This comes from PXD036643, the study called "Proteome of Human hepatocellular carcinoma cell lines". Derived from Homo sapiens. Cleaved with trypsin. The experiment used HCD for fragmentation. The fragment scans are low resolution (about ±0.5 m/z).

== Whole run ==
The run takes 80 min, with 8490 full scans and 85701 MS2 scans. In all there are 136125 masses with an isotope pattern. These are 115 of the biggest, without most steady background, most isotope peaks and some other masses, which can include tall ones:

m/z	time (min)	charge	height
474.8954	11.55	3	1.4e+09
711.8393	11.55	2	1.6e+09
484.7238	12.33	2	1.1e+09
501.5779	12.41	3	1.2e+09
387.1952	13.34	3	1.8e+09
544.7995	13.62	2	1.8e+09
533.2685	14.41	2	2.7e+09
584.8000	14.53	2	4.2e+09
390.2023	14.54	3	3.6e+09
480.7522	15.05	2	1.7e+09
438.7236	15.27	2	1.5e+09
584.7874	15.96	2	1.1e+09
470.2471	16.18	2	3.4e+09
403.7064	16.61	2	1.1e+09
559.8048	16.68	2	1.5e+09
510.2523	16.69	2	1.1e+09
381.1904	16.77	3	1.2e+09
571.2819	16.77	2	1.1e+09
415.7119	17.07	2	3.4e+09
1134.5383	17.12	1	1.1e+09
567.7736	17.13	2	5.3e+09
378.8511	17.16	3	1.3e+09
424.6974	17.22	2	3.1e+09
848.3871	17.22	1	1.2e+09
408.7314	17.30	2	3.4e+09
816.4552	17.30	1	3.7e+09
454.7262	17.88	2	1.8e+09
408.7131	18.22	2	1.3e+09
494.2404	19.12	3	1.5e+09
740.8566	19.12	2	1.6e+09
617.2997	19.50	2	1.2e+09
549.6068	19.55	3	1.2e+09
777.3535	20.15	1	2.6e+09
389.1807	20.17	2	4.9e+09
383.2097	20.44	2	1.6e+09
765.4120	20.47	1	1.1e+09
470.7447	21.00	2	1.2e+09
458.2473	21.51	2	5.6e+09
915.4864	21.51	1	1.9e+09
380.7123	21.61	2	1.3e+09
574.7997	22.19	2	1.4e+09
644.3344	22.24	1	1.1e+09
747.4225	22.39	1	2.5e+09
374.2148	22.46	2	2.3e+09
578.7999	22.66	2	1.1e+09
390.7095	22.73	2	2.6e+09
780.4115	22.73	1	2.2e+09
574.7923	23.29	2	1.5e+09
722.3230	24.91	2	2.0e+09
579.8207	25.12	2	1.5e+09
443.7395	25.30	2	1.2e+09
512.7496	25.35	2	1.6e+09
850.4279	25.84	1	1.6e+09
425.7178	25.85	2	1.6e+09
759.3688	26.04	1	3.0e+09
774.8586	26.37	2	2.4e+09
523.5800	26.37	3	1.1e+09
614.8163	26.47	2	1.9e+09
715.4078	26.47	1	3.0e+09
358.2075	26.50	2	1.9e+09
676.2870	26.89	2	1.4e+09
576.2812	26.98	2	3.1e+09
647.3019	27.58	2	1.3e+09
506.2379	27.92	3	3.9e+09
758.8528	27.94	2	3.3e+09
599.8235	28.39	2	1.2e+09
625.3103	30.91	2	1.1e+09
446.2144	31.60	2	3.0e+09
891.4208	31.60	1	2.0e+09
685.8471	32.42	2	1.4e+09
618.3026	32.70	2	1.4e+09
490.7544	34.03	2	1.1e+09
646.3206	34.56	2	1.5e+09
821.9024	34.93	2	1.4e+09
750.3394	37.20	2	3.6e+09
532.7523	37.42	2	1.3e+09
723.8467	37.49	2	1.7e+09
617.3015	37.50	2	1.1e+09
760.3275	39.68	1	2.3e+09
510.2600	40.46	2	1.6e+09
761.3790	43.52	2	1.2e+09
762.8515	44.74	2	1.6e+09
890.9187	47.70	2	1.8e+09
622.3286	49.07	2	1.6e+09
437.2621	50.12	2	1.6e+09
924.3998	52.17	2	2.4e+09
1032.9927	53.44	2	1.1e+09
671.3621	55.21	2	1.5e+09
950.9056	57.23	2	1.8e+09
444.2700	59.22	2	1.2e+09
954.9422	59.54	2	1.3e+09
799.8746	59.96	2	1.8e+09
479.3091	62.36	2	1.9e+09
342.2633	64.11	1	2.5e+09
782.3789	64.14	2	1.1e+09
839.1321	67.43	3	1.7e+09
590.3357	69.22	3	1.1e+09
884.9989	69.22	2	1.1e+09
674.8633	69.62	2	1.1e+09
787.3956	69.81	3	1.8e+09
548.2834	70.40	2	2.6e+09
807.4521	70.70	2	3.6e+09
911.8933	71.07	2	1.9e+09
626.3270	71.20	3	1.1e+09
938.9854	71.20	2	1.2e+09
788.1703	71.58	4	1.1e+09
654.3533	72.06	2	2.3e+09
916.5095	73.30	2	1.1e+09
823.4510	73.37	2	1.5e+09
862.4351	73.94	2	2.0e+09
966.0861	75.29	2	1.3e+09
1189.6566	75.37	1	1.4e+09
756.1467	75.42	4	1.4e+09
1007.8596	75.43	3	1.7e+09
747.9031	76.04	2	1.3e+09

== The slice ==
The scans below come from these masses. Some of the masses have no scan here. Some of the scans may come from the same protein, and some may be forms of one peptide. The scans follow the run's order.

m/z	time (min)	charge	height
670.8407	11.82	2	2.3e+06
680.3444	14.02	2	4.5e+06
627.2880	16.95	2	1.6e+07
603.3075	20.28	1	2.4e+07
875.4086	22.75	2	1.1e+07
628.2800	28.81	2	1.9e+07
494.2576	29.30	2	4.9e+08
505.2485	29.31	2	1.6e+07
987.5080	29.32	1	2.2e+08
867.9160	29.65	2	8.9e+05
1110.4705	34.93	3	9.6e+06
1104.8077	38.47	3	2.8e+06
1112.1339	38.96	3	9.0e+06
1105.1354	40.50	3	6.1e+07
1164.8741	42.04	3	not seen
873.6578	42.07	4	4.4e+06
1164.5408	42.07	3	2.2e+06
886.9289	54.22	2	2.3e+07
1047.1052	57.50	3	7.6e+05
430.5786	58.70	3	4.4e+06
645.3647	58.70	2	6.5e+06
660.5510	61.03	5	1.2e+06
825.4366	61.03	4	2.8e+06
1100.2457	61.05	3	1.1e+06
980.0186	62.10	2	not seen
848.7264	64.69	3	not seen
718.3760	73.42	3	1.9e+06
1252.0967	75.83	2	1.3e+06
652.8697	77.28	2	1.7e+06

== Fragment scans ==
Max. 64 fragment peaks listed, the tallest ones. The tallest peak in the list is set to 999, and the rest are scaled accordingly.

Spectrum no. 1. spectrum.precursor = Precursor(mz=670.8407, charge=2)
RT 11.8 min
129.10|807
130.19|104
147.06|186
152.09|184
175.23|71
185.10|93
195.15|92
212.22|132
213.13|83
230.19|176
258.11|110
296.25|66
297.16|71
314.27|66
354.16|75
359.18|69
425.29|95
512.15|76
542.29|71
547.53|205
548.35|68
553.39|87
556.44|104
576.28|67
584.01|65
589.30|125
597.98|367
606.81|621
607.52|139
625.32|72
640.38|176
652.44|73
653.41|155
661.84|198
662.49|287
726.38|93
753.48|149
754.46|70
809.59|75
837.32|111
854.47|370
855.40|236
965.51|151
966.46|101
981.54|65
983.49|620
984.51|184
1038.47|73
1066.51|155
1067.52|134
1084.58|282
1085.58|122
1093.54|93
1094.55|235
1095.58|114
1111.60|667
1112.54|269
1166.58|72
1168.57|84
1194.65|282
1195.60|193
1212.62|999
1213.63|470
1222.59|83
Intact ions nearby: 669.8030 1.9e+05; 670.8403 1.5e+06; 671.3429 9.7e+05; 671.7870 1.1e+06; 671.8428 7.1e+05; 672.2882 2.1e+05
Matches: unidentified

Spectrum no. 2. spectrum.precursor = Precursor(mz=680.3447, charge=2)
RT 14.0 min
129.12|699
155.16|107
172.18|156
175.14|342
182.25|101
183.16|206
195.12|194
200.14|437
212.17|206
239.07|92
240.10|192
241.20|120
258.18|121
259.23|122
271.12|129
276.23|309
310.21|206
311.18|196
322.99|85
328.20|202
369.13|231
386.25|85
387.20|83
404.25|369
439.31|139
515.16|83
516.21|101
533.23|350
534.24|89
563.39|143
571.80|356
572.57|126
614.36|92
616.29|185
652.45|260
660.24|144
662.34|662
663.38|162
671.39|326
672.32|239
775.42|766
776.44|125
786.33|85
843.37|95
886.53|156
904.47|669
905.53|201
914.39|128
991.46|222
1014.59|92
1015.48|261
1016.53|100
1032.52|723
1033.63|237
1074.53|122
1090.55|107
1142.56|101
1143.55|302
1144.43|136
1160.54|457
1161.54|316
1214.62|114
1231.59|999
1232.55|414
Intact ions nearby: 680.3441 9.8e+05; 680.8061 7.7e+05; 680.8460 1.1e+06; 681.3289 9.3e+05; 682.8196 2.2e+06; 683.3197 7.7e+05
Matches: {"KAQQELEEQTR": "99%"}
From: Moesin (MSN, P26038)
Peak identities:
ion	m/z
a2	172.18
y1	175.14
b2-H2O	182.25
b2-NH3	183.16
b2	200.14
y2-H2O	258.18
y2	276.23
b3-H2O	310.21
b3	328.20
y3-H2O	386.25
y3	404.25
b4-NH3	439.31
y4	533.23
y4 isotope	534.24
y10++	616.29
y5	662.34
y5 isotope	663.38
parent-H2O++	671.39
y6	775.42
y6 isotope	776.44
y7	904.47
y7 isotope	905.53
y8-NH3	1015.48
y8-NH3 isotope	1016.53
y8	1032.52
y8 isotope	1033.63
y9-H2O	1142.56
y9-NH3	1143.55
y9-NH3 isotope	1144.43
y9	1160.54
y9 isotope	1161.54
y10-NH3	1214.62
y10	1231.59
y10 isotope	1232.55

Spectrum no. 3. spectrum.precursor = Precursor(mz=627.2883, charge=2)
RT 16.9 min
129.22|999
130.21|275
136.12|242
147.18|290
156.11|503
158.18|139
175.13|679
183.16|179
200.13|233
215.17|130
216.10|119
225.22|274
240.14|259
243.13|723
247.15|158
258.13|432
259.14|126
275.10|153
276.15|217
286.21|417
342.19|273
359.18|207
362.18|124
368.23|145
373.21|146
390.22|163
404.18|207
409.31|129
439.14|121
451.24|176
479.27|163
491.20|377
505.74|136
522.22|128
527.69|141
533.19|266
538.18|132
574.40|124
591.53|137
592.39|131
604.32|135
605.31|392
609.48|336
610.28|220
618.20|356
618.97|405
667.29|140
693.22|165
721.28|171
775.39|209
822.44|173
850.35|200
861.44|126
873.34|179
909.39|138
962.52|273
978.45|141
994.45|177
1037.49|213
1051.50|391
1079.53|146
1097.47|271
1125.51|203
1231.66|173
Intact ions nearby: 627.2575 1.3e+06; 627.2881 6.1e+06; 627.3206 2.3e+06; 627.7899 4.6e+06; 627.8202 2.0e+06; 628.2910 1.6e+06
Compared with scan 2, the neutral mass is about 106.11 Da lighter. The peaks in common include scan 2's y1, y2, y3, y4 and y6.
Matches: {"AQQELEEQTR, carrying a sodium ion in place of a proton (+21.982 Da) at an undetermined site": "90%"}
From: Moesin (MSN, P26038)
Peak identities:
ion	m/z
y1-NH3	158.18
y1	175.13
b2-NH3	183.16
b2	200.13
y2-H2O	258.13
y2	276.15
y3	404.18
a4	451.24
b4	479.27
y4	533.19
b5-H2O	574.40
parent-H2O++	618.20
b6	721.28
y6	775.39
b7	850.35
y7-NH3	909.39
b8	978.45
y8-NH3	1037.49
b9	1079.53

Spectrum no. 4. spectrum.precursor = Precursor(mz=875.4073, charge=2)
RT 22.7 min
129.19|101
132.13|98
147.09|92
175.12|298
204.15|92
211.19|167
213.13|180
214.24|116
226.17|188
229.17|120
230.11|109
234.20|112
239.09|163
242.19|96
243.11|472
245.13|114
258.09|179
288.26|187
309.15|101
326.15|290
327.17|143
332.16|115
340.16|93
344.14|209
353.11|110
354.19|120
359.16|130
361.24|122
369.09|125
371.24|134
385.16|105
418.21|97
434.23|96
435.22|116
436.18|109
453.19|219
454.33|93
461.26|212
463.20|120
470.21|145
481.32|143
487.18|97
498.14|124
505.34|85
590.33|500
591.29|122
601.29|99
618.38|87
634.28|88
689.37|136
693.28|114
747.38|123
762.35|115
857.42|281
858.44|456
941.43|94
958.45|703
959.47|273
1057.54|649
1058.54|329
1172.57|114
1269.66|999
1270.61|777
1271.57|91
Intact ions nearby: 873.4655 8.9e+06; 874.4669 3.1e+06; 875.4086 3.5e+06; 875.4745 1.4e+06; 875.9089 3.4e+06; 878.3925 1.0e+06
Matches: {"NQTHPDVPVGDESQAR": "99%"}
From: Serine--tRNA ligase, mitochondrial (SARS2, Q9NP81)
Peak identities:
ion	m/z
y1	175.12
b2-NH3	226.17
y2-NH3	229.17
b2	243.11
b3-H2O	326.15
b3	344.14
a4	453.19
y4	461.26
b4-H2O	463.20
b4	481.32
y5	590.33
y5 isotope	591.29
b6	693.28
y7	762.35
y9-NH3	941.43
y9	958.45
y9 isotope	959.47
y10	1057.54
y10 isotope	1058.54
y11	1172.57
y12	1269.66
y12 isotope	1270.61

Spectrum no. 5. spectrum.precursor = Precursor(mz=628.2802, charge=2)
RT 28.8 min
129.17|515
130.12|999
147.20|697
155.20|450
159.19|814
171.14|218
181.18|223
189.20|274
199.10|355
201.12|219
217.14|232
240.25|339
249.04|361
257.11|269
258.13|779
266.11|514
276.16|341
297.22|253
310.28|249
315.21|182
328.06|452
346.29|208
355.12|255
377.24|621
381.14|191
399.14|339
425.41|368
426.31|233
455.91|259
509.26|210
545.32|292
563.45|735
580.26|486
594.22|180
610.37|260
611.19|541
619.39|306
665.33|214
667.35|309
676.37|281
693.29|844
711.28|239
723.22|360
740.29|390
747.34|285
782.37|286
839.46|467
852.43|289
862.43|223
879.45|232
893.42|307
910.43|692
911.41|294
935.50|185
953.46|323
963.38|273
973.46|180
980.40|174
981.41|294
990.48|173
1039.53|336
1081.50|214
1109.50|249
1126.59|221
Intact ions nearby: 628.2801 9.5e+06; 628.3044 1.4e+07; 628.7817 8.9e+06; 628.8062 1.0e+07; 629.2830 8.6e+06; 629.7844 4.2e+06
Matches: {"ESEAVEWQQK plus a sodium ion in place of a proton (+21.982 Da), site not determined": "90%"}
From: Moesin (MSN, P26038)
Peak identities:
ion	m/z
y1-H2O	129.17
y1	147.20
Imm-W	159.19
a2	189.20
b2-H2O	199.10
b2	217.14
y2-H2O	257.11
b3-H2O	328.06
b3	346.29
b4-H2O	399.14
y7++	455.91
parent-H2O++	619.39
b6	667.35
y5	740.29
y6	839.46
y7	910.43
y7 isotope	911.41
b8-H2O	963.38
b8	981.41
y8	1039.53
a9	1081.50
b9	1109.50
y9	1126.59

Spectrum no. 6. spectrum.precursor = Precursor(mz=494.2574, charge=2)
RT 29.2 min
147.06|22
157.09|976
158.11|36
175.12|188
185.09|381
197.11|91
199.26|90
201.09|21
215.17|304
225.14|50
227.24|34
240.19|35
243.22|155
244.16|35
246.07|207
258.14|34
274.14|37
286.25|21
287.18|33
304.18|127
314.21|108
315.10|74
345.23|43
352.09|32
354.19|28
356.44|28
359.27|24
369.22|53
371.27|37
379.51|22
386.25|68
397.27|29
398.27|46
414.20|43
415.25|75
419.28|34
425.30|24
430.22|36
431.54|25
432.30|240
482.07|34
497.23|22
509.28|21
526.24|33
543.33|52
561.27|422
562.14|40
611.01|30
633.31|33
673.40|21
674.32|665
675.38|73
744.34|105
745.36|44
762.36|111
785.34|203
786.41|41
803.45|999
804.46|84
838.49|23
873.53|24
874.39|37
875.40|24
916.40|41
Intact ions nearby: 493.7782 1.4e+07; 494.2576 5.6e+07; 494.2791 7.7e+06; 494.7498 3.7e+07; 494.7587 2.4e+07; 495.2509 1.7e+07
Matches: {"ALELEQER": "99%"}
From: Moesin (MSN, P26038)
Peak identities:
ion	m/z
a2 or y1-H2O	157.09
y1	175.12
b2	185.09
y2-NH3	287.18
y2	304.18
b3	314.21
y3-H2O	414.20
y3-NH3	415.25
y3	432.30
y4-H2O	543.33
y4	561.27
y4 isotope	562.14
y5	674.32
y5 isotope	675.38
y6-H2O or a7	785.34
y6	803.45
y6 isotope	804.46
y7	916.40

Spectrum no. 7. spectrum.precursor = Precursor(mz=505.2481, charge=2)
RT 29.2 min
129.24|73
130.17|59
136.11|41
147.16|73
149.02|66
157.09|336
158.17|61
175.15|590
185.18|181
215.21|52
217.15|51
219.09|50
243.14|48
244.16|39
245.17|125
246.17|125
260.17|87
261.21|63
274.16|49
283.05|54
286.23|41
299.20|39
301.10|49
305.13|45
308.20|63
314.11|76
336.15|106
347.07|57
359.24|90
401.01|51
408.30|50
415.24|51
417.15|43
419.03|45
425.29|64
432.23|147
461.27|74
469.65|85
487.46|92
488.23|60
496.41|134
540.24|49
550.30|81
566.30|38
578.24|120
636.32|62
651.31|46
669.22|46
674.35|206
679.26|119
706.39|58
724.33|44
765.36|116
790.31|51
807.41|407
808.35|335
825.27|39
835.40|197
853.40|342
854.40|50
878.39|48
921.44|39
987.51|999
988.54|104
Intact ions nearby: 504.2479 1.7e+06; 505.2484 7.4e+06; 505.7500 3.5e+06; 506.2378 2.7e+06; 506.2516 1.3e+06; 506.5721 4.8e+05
Relative to scan 6, this peptide measures about 21.98 Da heavier. Recurring here: that scan's b2, y1, y3 and y5. Shifted by that mass: scan 6's b3 to 336.15.
Matches: {"ALELEQER, carrying a sodium ion in place of a proton (+21.982 Da) at an undetermined site": "90%"}
From: Moesin (MSN, P26038)
Peak identities:
ion	m/z
a2	157.09
y1	175.15
b2	185.18
y2-H2O	286.23
a3	308.20
b3	336.15
y3-NH3	415.24
y3	432.23
y7++	469.65
parent-H2O++	496.41
a5	550.30
b5	578.24
y5	674.35
b6	706.39
a7 or y6-H2O	807.41
b7	835.40
y7-NH3	921.44

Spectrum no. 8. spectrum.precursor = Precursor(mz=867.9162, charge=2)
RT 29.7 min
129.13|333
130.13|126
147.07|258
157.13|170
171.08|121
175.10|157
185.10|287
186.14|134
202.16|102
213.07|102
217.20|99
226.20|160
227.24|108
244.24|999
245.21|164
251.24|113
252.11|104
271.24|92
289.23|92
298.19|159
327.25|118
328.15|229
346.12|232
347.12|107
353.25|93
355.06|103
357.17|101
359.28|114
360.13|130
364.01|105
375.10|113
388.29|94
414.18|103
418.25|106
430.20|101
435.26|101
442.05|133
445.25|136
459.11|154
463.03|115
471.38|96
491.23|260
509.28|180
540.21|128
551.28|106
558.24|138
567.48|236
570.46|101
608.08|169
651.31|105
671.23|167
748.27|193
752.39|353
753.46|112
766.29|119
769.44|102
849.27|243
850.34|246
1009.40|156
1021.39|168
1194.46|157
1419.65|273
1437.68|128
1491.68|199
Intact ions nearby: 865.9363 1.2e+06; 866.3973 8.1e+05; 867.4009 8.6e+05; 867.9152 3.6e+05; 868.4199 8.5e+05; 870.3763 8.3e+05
Matches: {"ALLANQDSGEVQQDPK, carrying a sodium ion in place of a proton (+21.982 Da) at an undetermined site": "40%", "something unlisted": "60%"}
From: Serine--tRNA ligase, mitochondrial (SARS2, Q9NP81), if the peptide is right
Peak identities:
ion	m/z
y1-H2O	129.13
y1	147.07
a2	157.13
b2	185.10
y2-H2O	226.20
y2	244.24
b3	298.19
y3	359.28
b7	748.27
b10	1021.39
y13	1437.68
b14	1491.68

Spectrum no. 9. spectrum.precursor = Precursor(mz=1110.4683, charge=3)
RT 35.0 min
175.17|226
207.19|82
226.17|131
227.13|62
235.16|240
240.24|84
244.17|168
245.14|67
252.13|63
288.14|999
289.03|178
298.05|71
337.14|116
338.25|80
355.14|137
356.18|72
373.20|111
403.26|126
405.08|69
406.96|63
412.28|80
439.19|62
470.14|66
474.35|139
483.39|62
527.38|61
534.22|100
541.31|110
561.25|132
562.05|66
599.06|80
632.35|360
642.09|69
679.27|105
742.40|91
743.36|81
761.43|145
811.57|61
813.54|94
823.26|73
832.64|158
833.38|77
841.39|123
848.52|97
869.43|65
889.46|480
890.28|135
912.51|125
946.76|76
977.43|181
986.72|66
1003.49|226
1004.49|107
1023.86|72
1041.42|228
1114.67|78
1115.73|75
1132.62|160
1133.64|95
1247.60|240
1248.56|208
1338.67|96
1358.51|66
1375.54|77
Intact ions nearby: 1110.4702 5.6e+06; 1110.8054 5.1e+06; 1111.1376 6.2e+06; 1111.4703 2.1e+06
Matches: {"TAM(ox)STPHVAEPAEN(deam)EQDEQDENGAEASADLR": "20%", "TAM(ox)STPHVAEPAENEQDEQDEN(deam)GAEASADLR": "10%", "TAM(ox)STPHVAEPAENEQ(deam)DEQDENGAEASADLR": "5%", "something unlisted": "65%"}
Localization is not certain.
From: Moesin (MSN, P26038), if the peptide is right
Peak identities, taking the likeliest candidate:
ion	m/z
y1	175.17
y2	288.14
y3	403.26
y4	474.35
y5	561.25
y5 isotope	562.05
y6	632.35
b7	742.40
y7	761.43
b8	841.39
y9	889.46
y9 isotope	890.28
b9	912.51
y10	1003.49
y10 isotope	1004.49
b10	1041.42
y11-H2O	1114.67
y11	1132.62
y11 isotope	1133.64
y12	1247.60
y12 isotope	1248.56
b13	1338.67
y13	1375.54

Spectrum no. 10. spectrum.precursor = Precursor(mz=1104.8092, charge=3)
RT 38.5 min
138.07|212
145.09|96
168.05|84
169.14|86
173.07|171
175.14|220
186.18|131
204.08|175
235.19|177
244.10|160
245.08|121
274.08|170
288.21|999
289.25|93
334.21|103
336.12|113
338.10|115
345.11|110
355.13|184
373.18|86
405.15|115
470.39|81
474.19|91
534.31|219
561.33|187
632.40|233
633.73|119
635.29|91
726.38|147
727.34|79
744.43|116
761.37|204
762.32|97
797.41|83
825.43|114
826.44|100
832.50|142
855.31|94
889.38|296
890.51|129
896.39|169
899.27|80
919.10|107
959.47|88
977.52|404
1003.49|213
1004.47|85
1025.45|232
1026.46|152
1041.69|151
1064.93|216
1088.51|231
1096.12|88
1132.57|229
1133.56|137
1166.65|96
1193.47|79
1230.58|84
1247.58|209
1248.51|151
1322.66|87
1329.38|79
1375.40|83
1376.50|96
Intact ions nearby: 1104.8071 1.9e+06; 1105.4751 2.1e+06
Matches: {"TAMSTPHVAEPAENEQDEQDENGAEASADLR": "99%"}
From: Moesin (MSN, P26038)
Peak identities:
ion	m/z
a2	145.09
b2	173.07
y1	175.14
y2	288.21
b4-H2O	373.18
y4 or b5-H2O	474.19
y5	561.33
y6	632.40
b7	726.38
b7 isotope	727.34
y7	761.37
y7 isotope	762.32
a8	797.41
b8	825.43
y8	832.50
y9	889.38
y9 isotope	890.51
b9	896.39
y10	1003.49
y10 isotope	1004.47
b10	1025.45
b10 isotope	1026.46
y20++	1096.12
y11	1132.57
y11 isotope	1133.56
b12	1193.47
y12	1247.58
y12 isotope	1248.51
b13	1322.66
b26++	1376.50

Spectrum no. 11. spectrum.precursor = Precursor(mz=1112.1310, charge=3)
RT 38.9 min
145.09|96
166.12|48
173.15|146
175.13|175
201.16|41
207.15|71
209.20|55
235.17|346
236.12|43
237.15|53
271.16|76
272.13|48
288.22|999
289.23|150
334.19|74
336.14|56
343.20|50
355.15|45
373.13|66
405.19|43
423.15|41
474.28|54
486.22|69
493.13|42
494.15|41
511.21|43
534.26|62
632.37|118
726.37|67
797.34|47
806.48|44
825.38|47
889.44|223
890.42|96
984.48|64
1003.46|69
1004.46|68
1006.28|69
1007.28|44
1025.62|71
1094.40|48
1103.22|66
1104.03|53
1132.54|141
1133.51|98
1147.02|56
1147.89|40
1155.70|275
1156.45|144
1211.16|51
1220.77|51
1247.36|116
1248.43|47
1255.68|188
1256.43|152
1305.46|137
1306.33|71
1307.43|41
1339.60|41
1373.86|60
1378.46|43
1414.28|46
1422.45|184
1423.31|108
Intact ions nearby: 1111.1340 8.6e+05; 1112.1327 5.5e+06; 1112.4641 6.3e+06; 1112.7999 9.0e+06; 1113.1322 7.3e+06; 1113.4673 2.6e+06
Against scan 10, this peptide measures about 21.97 Da heavier. The peaks in common include scan 10's b8, b10, y1, y2, y6, y9, y10 and y11.
Matches: {"TAMSTPHVAEPAENEQDEQDENGAEASADLR and a sodium ion in place of a proton (+21.982 Da), position not fixed by the fragments": "90%"}
From: Moesin (MSN, P26038)
Peak identities:
ion	m/z
a2	145.09
b2	173.15
y1	175.13
y2-NH3	271.16
y2	288.22
b4-H2O	373.13
y4	474.28
y6	632.37
b7	726.37
b8	825.38
y9	889.44
y9 isotope	890.42
y10	1003.46
b10	1025.62
y11	1132.54
y11 isotope	1133.51
y21++	1155.70
y23++	1255.68
y24++	1305.46
y26++ or b27-H2O++	1422.45

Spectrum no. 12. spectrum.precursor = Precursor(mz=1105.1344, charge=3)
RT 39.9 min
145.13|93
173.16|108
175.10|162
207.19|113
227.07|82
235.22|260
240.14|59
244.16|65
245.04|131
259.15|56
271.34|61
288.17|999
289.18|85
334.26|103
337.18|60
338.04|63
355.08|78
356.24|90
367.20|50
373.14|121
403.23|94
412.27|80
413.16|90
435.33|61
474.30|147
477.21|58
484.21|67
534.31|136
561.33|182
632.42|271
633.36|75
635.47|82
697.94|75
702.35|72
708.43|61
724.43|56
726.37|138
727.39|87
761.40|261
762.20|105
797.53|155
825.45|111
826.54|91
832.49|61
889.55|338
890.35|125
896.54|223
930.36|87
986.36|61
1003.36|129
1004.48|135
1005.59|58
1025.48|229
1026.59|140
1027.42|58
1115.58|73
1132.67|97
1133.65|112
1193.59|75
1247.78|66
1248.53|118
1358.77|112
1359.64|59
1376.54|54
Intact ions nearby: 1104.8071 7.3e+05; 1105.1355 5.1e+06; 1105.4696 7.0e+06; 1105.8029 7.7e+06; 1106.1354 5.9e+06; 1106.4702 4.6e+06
Relative to scan 10, the neutral mass is about 0.98 Da heavier. The peaks in common include that scan's b12, y1, y2, y5, y6, y7, y8 and y9.
Matches: {"TAMSTPHVAEPAENEQDEQDEN(deam)GAEASADLR": "85%", "something unlisted": "15%"}
From: Moesin (MSN, P26038)
Peak identities:
ion	m/z
a2	145.13
b2	173.16
y1	175.10
y2	288.17
b4-H2O	373.14
y3	403.23
b8++	413.16
y4	474.30
y5	561.33
y6	632.42
y6 isotope	633.36
b7-H2O	708.43
b7	726.37
y7	761.40
b8	825.45
y8	832.49
y9	889.55
y9 isotope	890.35
b9	896.54
y10	1004.48
y10 isotope	1005.59
b10	1025.48
b10 isotope	1026.59
y11-H2O	1115.58
y11	1133.65
b12	1193.59
y12	1248.53
y13	1376.54

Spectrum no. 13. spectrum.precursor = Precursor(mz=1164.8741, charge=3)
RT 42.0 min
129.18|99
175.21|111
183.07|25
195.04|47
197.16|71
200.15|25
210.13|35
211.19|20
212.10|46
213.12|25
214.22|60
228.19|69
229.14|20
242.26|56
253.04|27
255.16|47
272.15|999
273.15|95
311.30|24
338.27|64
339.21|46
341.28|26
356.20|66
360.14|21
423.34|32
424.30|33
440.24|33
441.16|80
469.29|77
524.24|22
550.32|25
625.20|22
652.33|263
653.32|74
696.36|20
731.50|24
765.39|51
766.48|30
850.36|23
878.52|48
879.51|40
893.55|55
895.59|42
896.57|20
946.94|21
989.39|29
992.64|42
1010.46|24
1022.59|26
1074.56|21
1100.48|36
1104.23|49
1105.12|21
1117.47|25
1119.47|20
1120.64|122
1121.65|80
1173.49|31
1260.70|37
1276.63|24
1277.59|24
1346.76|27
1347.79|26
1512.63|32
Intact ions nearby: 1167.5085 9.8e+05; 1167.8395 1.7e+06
Matches: {"KVQIPVSRPDPEPVSDNEEDSYDEEIHDPR via the M+1 peak": "80%", "KVQIPVSRPDPEPVSDN(deam)EEDSYDEEIHDPR": "10%"}
A deamidated peptide is hard to tell from a heavier isotope of the unmodified one.
From: Tight junction protein 1 (TJP1, Q07157)
Peak identities, taking the likeliest candidate:
ion	m/z
y1	175.21
a2	200.15
b2-H2O	210.13
b2	228.19
y2-NH3	255.16
y2	272.15
b3-H2O	338.27
b3	356.20
a4	441.16
b4	469.29
y4	524.24
y8	1010.46
b10	1120.64
b10 isotope	1121.65
y9	1173.49
b12	1346.76
b12 isotope	1347.79

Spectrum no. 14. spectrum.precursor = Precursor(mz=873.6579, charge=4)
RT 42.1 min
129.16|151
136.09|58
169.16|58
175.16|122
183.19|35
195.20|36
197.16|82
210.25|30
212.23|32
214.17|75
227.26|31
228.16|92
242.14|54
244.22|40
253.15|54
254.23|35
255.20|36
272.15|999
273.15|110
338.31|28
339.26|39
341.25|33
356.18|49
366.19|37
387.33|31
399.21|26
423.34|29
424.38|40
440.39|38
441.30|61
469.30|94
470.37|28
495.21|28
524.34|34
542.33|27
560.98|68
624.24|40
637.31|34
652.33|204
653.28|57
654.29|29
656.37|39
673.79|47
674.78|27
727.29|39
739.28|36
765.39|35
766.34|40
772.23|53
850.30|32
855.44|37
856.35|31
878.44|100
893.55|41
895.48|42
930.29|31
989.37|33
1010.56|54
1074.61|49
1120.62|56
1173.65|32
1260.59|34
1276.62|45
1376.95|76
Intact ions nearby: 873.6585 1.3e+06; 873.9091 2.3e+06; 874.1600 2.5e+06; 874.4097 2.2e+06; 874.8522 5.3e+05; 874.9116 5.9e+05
Matches: {"KVQIPVSRPDPEPVSDNEEDSYDEEIHDPR": "99%"}
From: Tight junction protein 1 (TJP1, Q07157)
Peak identities:
ion	m/z
Imm-Y	136.09
y1	175.16
b2	228.16
y2	272.15
b3-H2O	338.31
b3-NH3	339.26
b3	356.18
y3	387.33
a4	441.30
b4	469.30
b4 isotope	470.37
y4	524.34
y5	637.31
y6	766.34
y7-NH3	878.44
y7	895.48
y8	1010.56
b10	1120.62
y9	1173.65
y10	1260.59

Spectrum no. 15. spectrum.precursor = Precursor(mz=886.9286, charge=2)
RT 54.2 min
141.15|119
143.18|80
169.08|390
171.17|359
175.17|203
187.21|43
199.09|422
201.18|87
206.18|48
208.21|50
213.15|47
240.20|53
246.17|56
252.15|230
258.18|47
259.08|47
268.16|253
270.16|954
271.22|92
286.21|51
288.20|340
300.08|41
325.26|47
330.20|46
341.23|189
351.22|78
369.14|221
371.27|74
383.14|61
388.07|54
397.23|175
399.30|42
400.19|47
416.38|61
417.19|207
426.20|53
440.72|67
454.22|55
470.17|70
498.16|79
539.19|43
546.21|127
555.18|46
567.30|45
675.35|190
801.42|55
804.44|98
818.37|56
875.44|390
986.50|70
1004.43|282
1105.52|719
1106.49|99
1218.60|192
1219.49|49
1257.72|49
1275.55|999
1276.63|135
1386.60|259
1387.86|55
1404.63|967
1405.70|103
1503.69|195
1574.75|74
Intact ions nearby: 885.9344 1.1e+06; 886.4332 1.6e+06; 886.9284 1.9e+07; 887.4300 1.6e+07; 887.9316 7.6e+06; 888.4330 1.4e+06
Matches: {"TPAVEGLTEAEEEELR": "99%"}
From: Tumor protein D54 (TPD52L2, O43399)
Peak identities:
ion	m/z
a2	171.17
y1	175.17
b2	199.09
b3-H2O	252.15
b3	270.16
y2	288.20
a4	341.23
b4-H2O	351.22
b4	369.14
y3-H2O	399.30
y3-NH3	400.19
y3	417.19
a5	470.17
b5	498.16
y4	546.21
b6	555.18
y5	675.35
y6	804.44
y7	875.44
y8-H2O	986.50
y8	1004.43
y9	1105.52
y9 isotope	1106.49
y10	1218.60
y10 isotope	1219.49
y11-H2O	1257.72
y11	1275.55
y11 isotope	1276.63
y12-H2O	1386.60
y12	1404.63
y12 isotope	1405.70
y13	1503.69
y14	1574.75

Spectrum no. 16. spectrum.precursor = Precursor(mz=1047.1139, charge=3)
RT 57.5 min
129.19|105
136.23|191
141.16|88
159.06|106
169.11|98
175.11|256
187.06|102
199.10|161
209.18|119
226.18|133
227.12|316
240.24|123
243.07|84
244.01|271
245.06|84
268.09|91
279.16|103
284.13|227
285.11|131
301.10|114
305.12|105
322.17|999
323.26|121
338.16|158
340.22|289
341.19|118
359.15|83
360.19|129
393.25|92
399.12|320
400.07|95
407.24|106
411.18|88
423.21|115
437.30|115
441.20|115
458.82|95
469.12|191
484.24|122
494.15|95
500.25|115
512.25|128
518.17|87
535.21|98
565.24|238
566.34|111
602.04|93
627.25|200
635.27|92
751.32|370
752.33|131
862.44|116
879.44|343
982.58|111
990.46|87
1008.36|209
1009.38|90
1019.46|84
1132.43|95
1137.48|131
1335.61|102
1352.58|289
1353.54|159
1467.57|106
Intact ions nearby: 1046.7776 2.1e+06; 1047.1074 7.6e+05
Matches: {"YDQGVEPELEPADDLDGGTEEQGEQDFR via the M+1 peak": "90%"}
From: Harmonin (USH1C, Q9Y6N9)
Peak identities:
ion	m/z
y1	175.11
b2	279.16
y2-NH3	305.12
y2	322.17
b3	407.24
y3	437.30
a5	535.21
y4	565.24
y4 isotope	566.34
y6	751.32
y6 isotope	752.33
y7	879.44
y8	1008.36
y8 isotope	1009.38
y9	1137.48
y12	1352.58
y12 isotope	1353.54
y13	1467.57

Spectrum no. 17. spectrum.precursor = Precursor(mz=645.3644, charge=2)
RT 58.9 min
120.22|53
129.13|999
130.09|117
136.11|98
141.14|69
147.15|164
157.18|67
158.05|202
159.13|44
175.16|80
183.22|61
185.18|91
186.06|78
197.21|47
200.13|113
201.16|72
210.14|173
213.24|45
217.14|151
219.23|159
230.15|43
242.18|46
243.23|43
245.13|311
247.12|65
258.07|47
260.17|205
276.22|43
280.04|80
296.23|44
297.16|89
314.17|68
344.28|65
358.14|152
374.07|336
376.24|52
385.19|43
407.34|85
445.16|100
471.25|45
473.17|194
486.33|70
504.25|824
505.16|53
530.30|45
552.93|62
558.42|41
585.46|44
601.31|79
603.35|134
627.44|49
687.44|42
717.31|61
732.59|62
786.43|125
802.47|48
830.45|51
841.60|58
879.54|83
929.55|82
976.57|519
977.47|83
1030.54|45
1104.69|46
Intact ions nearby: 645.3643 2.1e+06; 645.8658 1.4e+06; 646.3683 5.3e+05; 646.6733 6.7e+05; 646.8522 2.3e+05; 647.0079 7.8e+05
Matches: {"NAKPFEVPFLK": "99%"}
From: ADP-sugar pyrophosphatase (NUDT5, Q9UKK9)
Peak identities:
ion	m/z
Imm-F	120.22
y1-H2O	129.13
y1	147.15
a2	158.05
b2	186.06
y2-H2O	242.18
y2	260.17
b3-H2O	296.23
b3-NH3	297.16
b3	314.17
y3	407.34
y4-H2O	486.33
y4	504.25
y4 isotope	505.16
a5	530.30
y9++	552.93
b5	558.42
y5-H2O	585.46
y5	603.35
b6	687.44
y6	732.59
b7	786.43
y7	879.54
y8	976.57
y8 isotope	977.47
b9	1030.54
y9	1104.69

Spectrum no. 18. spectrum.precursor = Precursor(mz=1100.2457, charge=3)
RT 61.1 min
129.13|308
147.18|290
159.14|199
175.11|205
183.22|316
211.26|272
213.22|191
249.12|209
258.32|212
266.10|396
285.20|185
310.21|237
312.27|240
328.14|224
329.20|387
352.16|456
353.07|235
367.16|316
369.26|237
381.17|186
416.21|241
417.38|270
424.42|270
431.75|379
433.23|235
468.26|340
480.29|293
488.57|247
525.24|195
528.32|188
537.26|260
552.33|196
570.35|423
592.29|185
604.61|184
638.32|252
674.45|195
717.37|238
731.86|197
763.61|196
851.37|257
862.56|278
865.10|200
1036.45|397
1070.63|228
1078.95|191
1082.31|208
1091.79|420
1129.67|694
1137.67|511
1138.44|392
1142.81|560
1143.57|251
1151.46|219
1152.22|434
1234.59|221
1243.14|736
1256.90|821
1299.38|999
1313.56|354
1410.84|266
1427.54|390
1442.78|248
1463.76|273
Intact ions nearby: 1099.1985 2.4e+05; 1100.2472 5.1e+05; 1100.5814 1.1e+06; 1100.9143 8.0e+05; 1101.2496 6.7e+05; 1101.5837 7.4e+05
Matches: {"RTPLQHELPAWSERPPTFGTPLLQEAQAK": "90%"}
From: 5'-nucleotidase domain-containing protein 3 (NT5DC3, Q86UY8)
Peak identities:
ion	m/z
a1 or y1-H2O	129.13
y1	147.18
Imm-W	159.14
b2	258.32
b6++	367.16
y4	417.38
b7++	431.75
b4	468.26
b8++	488.57
y5-H2O	528.32
b9++	537.26
y6	674.45
b14++	851.37
b7	862.56
y19++	1078.95
b20-H2O++	1142.81
b20++	1151.46
b22++	1256.90
b23++	1313.56

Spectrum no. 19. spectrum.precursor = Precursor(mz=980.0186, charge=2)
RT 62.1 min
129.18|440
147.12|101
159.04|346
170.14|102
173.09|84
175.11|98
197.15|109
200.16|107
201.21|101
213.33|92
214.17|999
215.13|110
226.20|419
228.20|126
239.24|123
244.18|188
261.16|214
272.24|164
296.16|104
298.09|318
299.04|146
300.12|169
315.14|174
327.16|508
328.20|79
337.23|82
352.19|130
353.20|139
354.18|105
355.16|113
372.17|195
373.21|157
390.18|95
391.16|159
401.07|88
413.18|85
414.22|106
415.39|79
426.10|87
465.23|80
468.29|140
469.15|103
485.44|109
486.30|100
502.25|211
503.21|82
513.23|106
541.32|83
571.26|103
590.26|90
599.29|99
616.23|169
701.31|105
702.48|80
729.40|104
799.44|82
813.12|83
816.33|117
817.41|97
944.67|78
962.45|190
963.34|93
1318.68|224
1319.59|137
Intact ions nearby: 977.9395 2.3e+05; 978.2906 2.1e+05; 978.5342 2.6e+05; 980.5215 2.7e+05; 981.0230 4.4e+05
Matches: unassigned

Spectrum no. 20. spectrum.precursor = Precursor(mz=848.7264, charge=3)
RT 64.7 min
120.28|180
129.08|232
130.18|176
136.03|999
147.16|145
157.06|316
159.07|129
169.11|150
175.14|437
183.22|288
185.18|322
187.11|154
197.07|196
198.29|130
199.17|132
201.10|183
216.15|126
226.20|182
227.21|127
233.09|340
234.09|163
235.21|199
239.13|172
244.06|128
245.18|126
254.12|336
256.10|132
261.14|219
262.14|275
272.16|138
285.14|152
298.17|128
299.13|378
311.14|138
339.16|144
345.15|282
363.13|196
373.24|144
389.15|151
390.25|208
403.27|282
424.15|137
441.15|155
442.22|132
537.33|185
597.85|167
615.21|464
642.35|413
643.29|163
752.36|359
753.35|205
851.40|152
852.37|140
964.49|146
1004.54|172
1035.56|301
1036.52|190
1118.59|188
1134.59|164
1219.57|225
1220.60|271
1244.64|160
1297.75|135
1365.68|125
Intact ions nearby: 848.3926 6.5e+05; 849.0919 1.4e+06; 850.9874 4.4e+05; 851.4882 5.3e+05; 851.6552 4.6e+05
Matches: none found

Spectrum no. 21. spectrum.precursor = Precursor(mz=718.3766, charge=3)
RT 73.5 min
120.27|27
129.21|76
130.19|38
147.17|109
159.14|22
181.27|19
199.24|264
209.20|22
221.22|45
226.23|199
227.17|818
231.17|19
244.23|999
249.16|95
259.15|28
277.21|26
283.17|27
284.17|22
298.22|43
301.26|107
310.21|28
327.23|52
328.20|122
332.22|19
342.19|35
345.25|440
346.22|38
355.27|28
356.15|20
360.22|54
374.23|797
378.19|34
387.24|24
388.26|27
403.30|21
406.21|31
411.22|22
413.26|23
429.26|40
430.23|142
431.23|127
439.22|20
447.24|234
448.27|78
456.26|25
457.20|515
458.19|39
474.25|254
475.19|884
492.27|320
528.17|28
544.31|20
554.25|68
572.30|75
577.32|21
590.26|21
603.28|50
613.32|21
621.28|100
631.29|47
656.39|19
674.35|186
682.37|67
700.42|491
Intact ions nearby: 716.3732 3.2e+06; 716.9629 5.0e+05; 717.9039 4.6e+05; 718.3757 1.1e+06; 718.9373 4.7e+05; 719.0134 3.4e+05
Matches: not identified

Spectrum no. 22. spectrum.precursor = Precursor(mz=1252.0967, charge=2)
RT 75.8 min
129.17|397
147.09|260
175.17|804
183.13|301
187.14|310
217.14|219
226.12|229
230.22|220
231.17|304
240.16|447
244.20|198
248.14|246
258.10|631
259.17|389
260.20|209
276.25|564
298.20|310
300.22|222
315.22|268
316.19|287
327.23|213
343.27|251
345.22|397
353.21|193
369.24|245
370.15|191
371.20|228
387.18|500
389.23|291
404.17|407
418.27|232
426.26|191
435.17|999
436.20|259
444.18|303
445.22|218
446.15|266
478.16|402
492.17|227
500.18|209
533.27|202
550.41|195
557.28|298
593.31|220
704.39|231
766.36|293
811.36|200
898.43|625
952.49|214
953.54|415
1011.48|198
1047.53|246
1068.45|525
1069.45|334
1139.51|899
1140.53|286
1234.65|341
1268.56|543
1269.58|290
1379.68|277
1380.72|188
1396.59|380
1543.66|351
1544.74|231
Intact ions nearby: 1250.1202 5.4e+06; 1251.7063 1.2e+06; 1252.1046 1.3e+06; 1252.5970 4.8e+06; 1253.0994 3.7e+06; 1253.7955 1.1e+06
Matches: {"VSEQFQQLFQEAGISC(cam)TDFIR": "99%"}
From: Methionine--tRNA ligase, mitochondrial (MARS2, Q96GW9)
Peak identities:
ion	m/z
y1	175.17
b2	187.14
b3-H2O	298.20
b3	316.19
y3-NH3	418.27
b4-H2O	426.26
y3	435.17
y3 isotope	436.20
b4	444.18
y4-NH3	533.27
y4	550.41
y6	811.36
y7	898.43
y8	1011.48
y9	1068.45
y9 isotope	1069.45
y10	1139.51
y10 isotope	1140.53
y11	1268.56
y11 isotope	1269.58
y12-NH3	1379.68
y12-NH3 isotope	1380.72
y12	1396.59
y13	1543.66
y13 isotope	1544.74

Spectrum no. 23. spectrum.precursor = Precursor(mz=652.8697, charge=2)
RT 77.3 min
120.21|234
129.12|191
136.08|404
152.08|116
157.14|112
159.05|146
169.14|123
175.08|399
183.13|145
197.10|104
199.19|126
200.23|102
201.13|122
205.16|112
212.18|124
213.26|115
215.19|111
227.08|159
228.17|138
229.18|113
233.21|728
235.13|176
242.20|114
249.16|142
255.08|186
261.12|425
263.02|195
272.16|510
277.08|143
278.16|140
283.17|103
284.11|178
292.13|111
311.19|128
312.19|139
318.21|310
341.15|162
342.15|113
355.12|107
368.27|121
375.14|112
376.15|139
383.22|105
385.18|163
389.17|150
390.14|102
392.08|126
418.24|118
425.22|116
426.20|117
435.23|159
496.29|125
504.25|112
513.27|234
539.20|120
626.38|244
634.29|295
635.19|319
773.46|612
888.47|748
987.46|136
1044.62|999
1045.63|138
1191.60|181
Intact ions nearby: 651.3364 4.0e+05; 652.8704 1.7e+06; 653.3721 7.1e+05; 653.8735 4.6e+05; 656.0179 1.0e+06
Matches: {"LFGVDFLQLPR": "99%"}
From: GEM-interacting protein (GMIP, Q9P107)
Peak identities:
ion	m/z
y1-H2O	157.14
y1	175.08
a2	233.21
y2-NH3	255.08
b2	261.12
y2	272.16
b3	318.21
y3	385.18
a4	389.17
y4-NH3	496.29
a5	504.25
y4	513.27
y5	626.38
y6	773.46
y7	888.47
y8	987.46
y9	1044.62
y9 isotope	1045.63
y10	1191.60

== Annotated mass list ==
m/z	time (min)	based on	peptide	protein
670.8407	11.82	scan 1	not assigned	-
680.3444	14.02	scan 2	KAQQELEEQTR	MSN
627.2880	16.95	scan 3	AQQELEEQTR and a sodium ion in place of a proton (+21.982 Da), position not fixed by the fragments	MSN
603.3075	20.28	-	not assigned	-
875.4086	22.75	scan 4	NQTHPDVPVGDESQAR	SARS2
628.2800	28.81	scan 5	ESEAVEWQQK with a sodium ion in place of a proton (+21.982 Da) (unlocalised)	MSN
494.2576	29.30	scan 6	ALELEQER	MSN
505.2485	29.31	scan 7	ALELEQER plus a sodium ion in place of a proton (+21.982 Da), site not determined	MSN
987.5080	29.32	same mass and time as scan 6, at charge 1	ALELEQER	MSN
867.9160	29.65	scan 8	ALLANQDSGEVQQDPK + a sodium ion in place of a proton (+21.982 Da) (site open) (only a guess)	SARS2, if the peptide is right
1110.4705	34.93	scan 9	TAM(ox)STPHVAEPAEN(deam)EQDEQDENGAEASADLR (only a guess)	MSN, if the peptide is right
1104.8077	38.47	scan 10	TAMSTPHVAEPAENEQDEQDENGAEASADLR	MSN
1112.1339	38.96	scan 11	TAMSTPHVAEPAENEQDEQDENGAEASADLR with a sodium ion in place of a proton (+21.982 Da); the site is not settled	MSN
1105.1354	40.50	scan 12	TAMSTPHVAEPAENEQDEQDEN(deam)GAEASADLR	MSN
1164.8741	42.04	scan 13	KVQIPVSRPDPEPVSDNEEDSYDEEIHDPR via the M+1 peak (uncertain)	TJP1
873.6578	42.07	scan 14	KVQIPVSRPDPEPVSDNEEDSYDEEIHDPR	TJP1
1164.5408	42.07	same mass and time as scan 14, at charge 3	KVQIPVSRPDPEPVSDNEEDSYDEEIHDPR	TJP1
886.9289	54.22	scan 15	TPAVEGLTEAEEEELR	TPD52L2
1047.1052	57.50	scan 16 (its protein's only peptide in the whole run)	YDQGVEPELEPADDLDGGTEEQGEQDFR via the M+1 peak	USH1C (rests on one peptide)
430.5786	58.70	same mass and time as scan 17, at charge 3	NAKPFEVPFLK	NUDT5
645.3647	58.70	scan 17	NAKPFEVPFLK	NUDT5
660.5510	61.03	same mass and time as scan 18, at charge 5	RTPLQHELPAWSERPPTFGTPLLQEAQAK	NT5DC3
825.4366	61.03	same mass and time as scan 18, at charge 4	RTPLQHELPAWSERPPTFGTPLLQEAQAK	NT5DC3
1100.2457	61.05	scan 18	RTPLQHELPAWSERPPTFGTPLLQEAQAK	NT5DC3
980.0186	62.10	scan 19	not assigned	-
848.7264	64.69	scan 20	not assigned	-
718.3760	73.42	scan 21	not assigned	-
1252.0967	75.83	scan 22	VSEQFQQLFQEAGISC(cam)TDFIR	MARS2
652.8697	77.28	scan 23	LFGVDFLQLPR	GMIP

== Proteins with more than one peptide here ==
- Scans 2, 3, 5, 6, 7, 10, 11 and 12: 5 peptides of Moesin (MSN, P26038). These scans cover residues 360-370, 372-379, 439-448 and 465-495 of its 577 residues. Scan 9 may belong here too.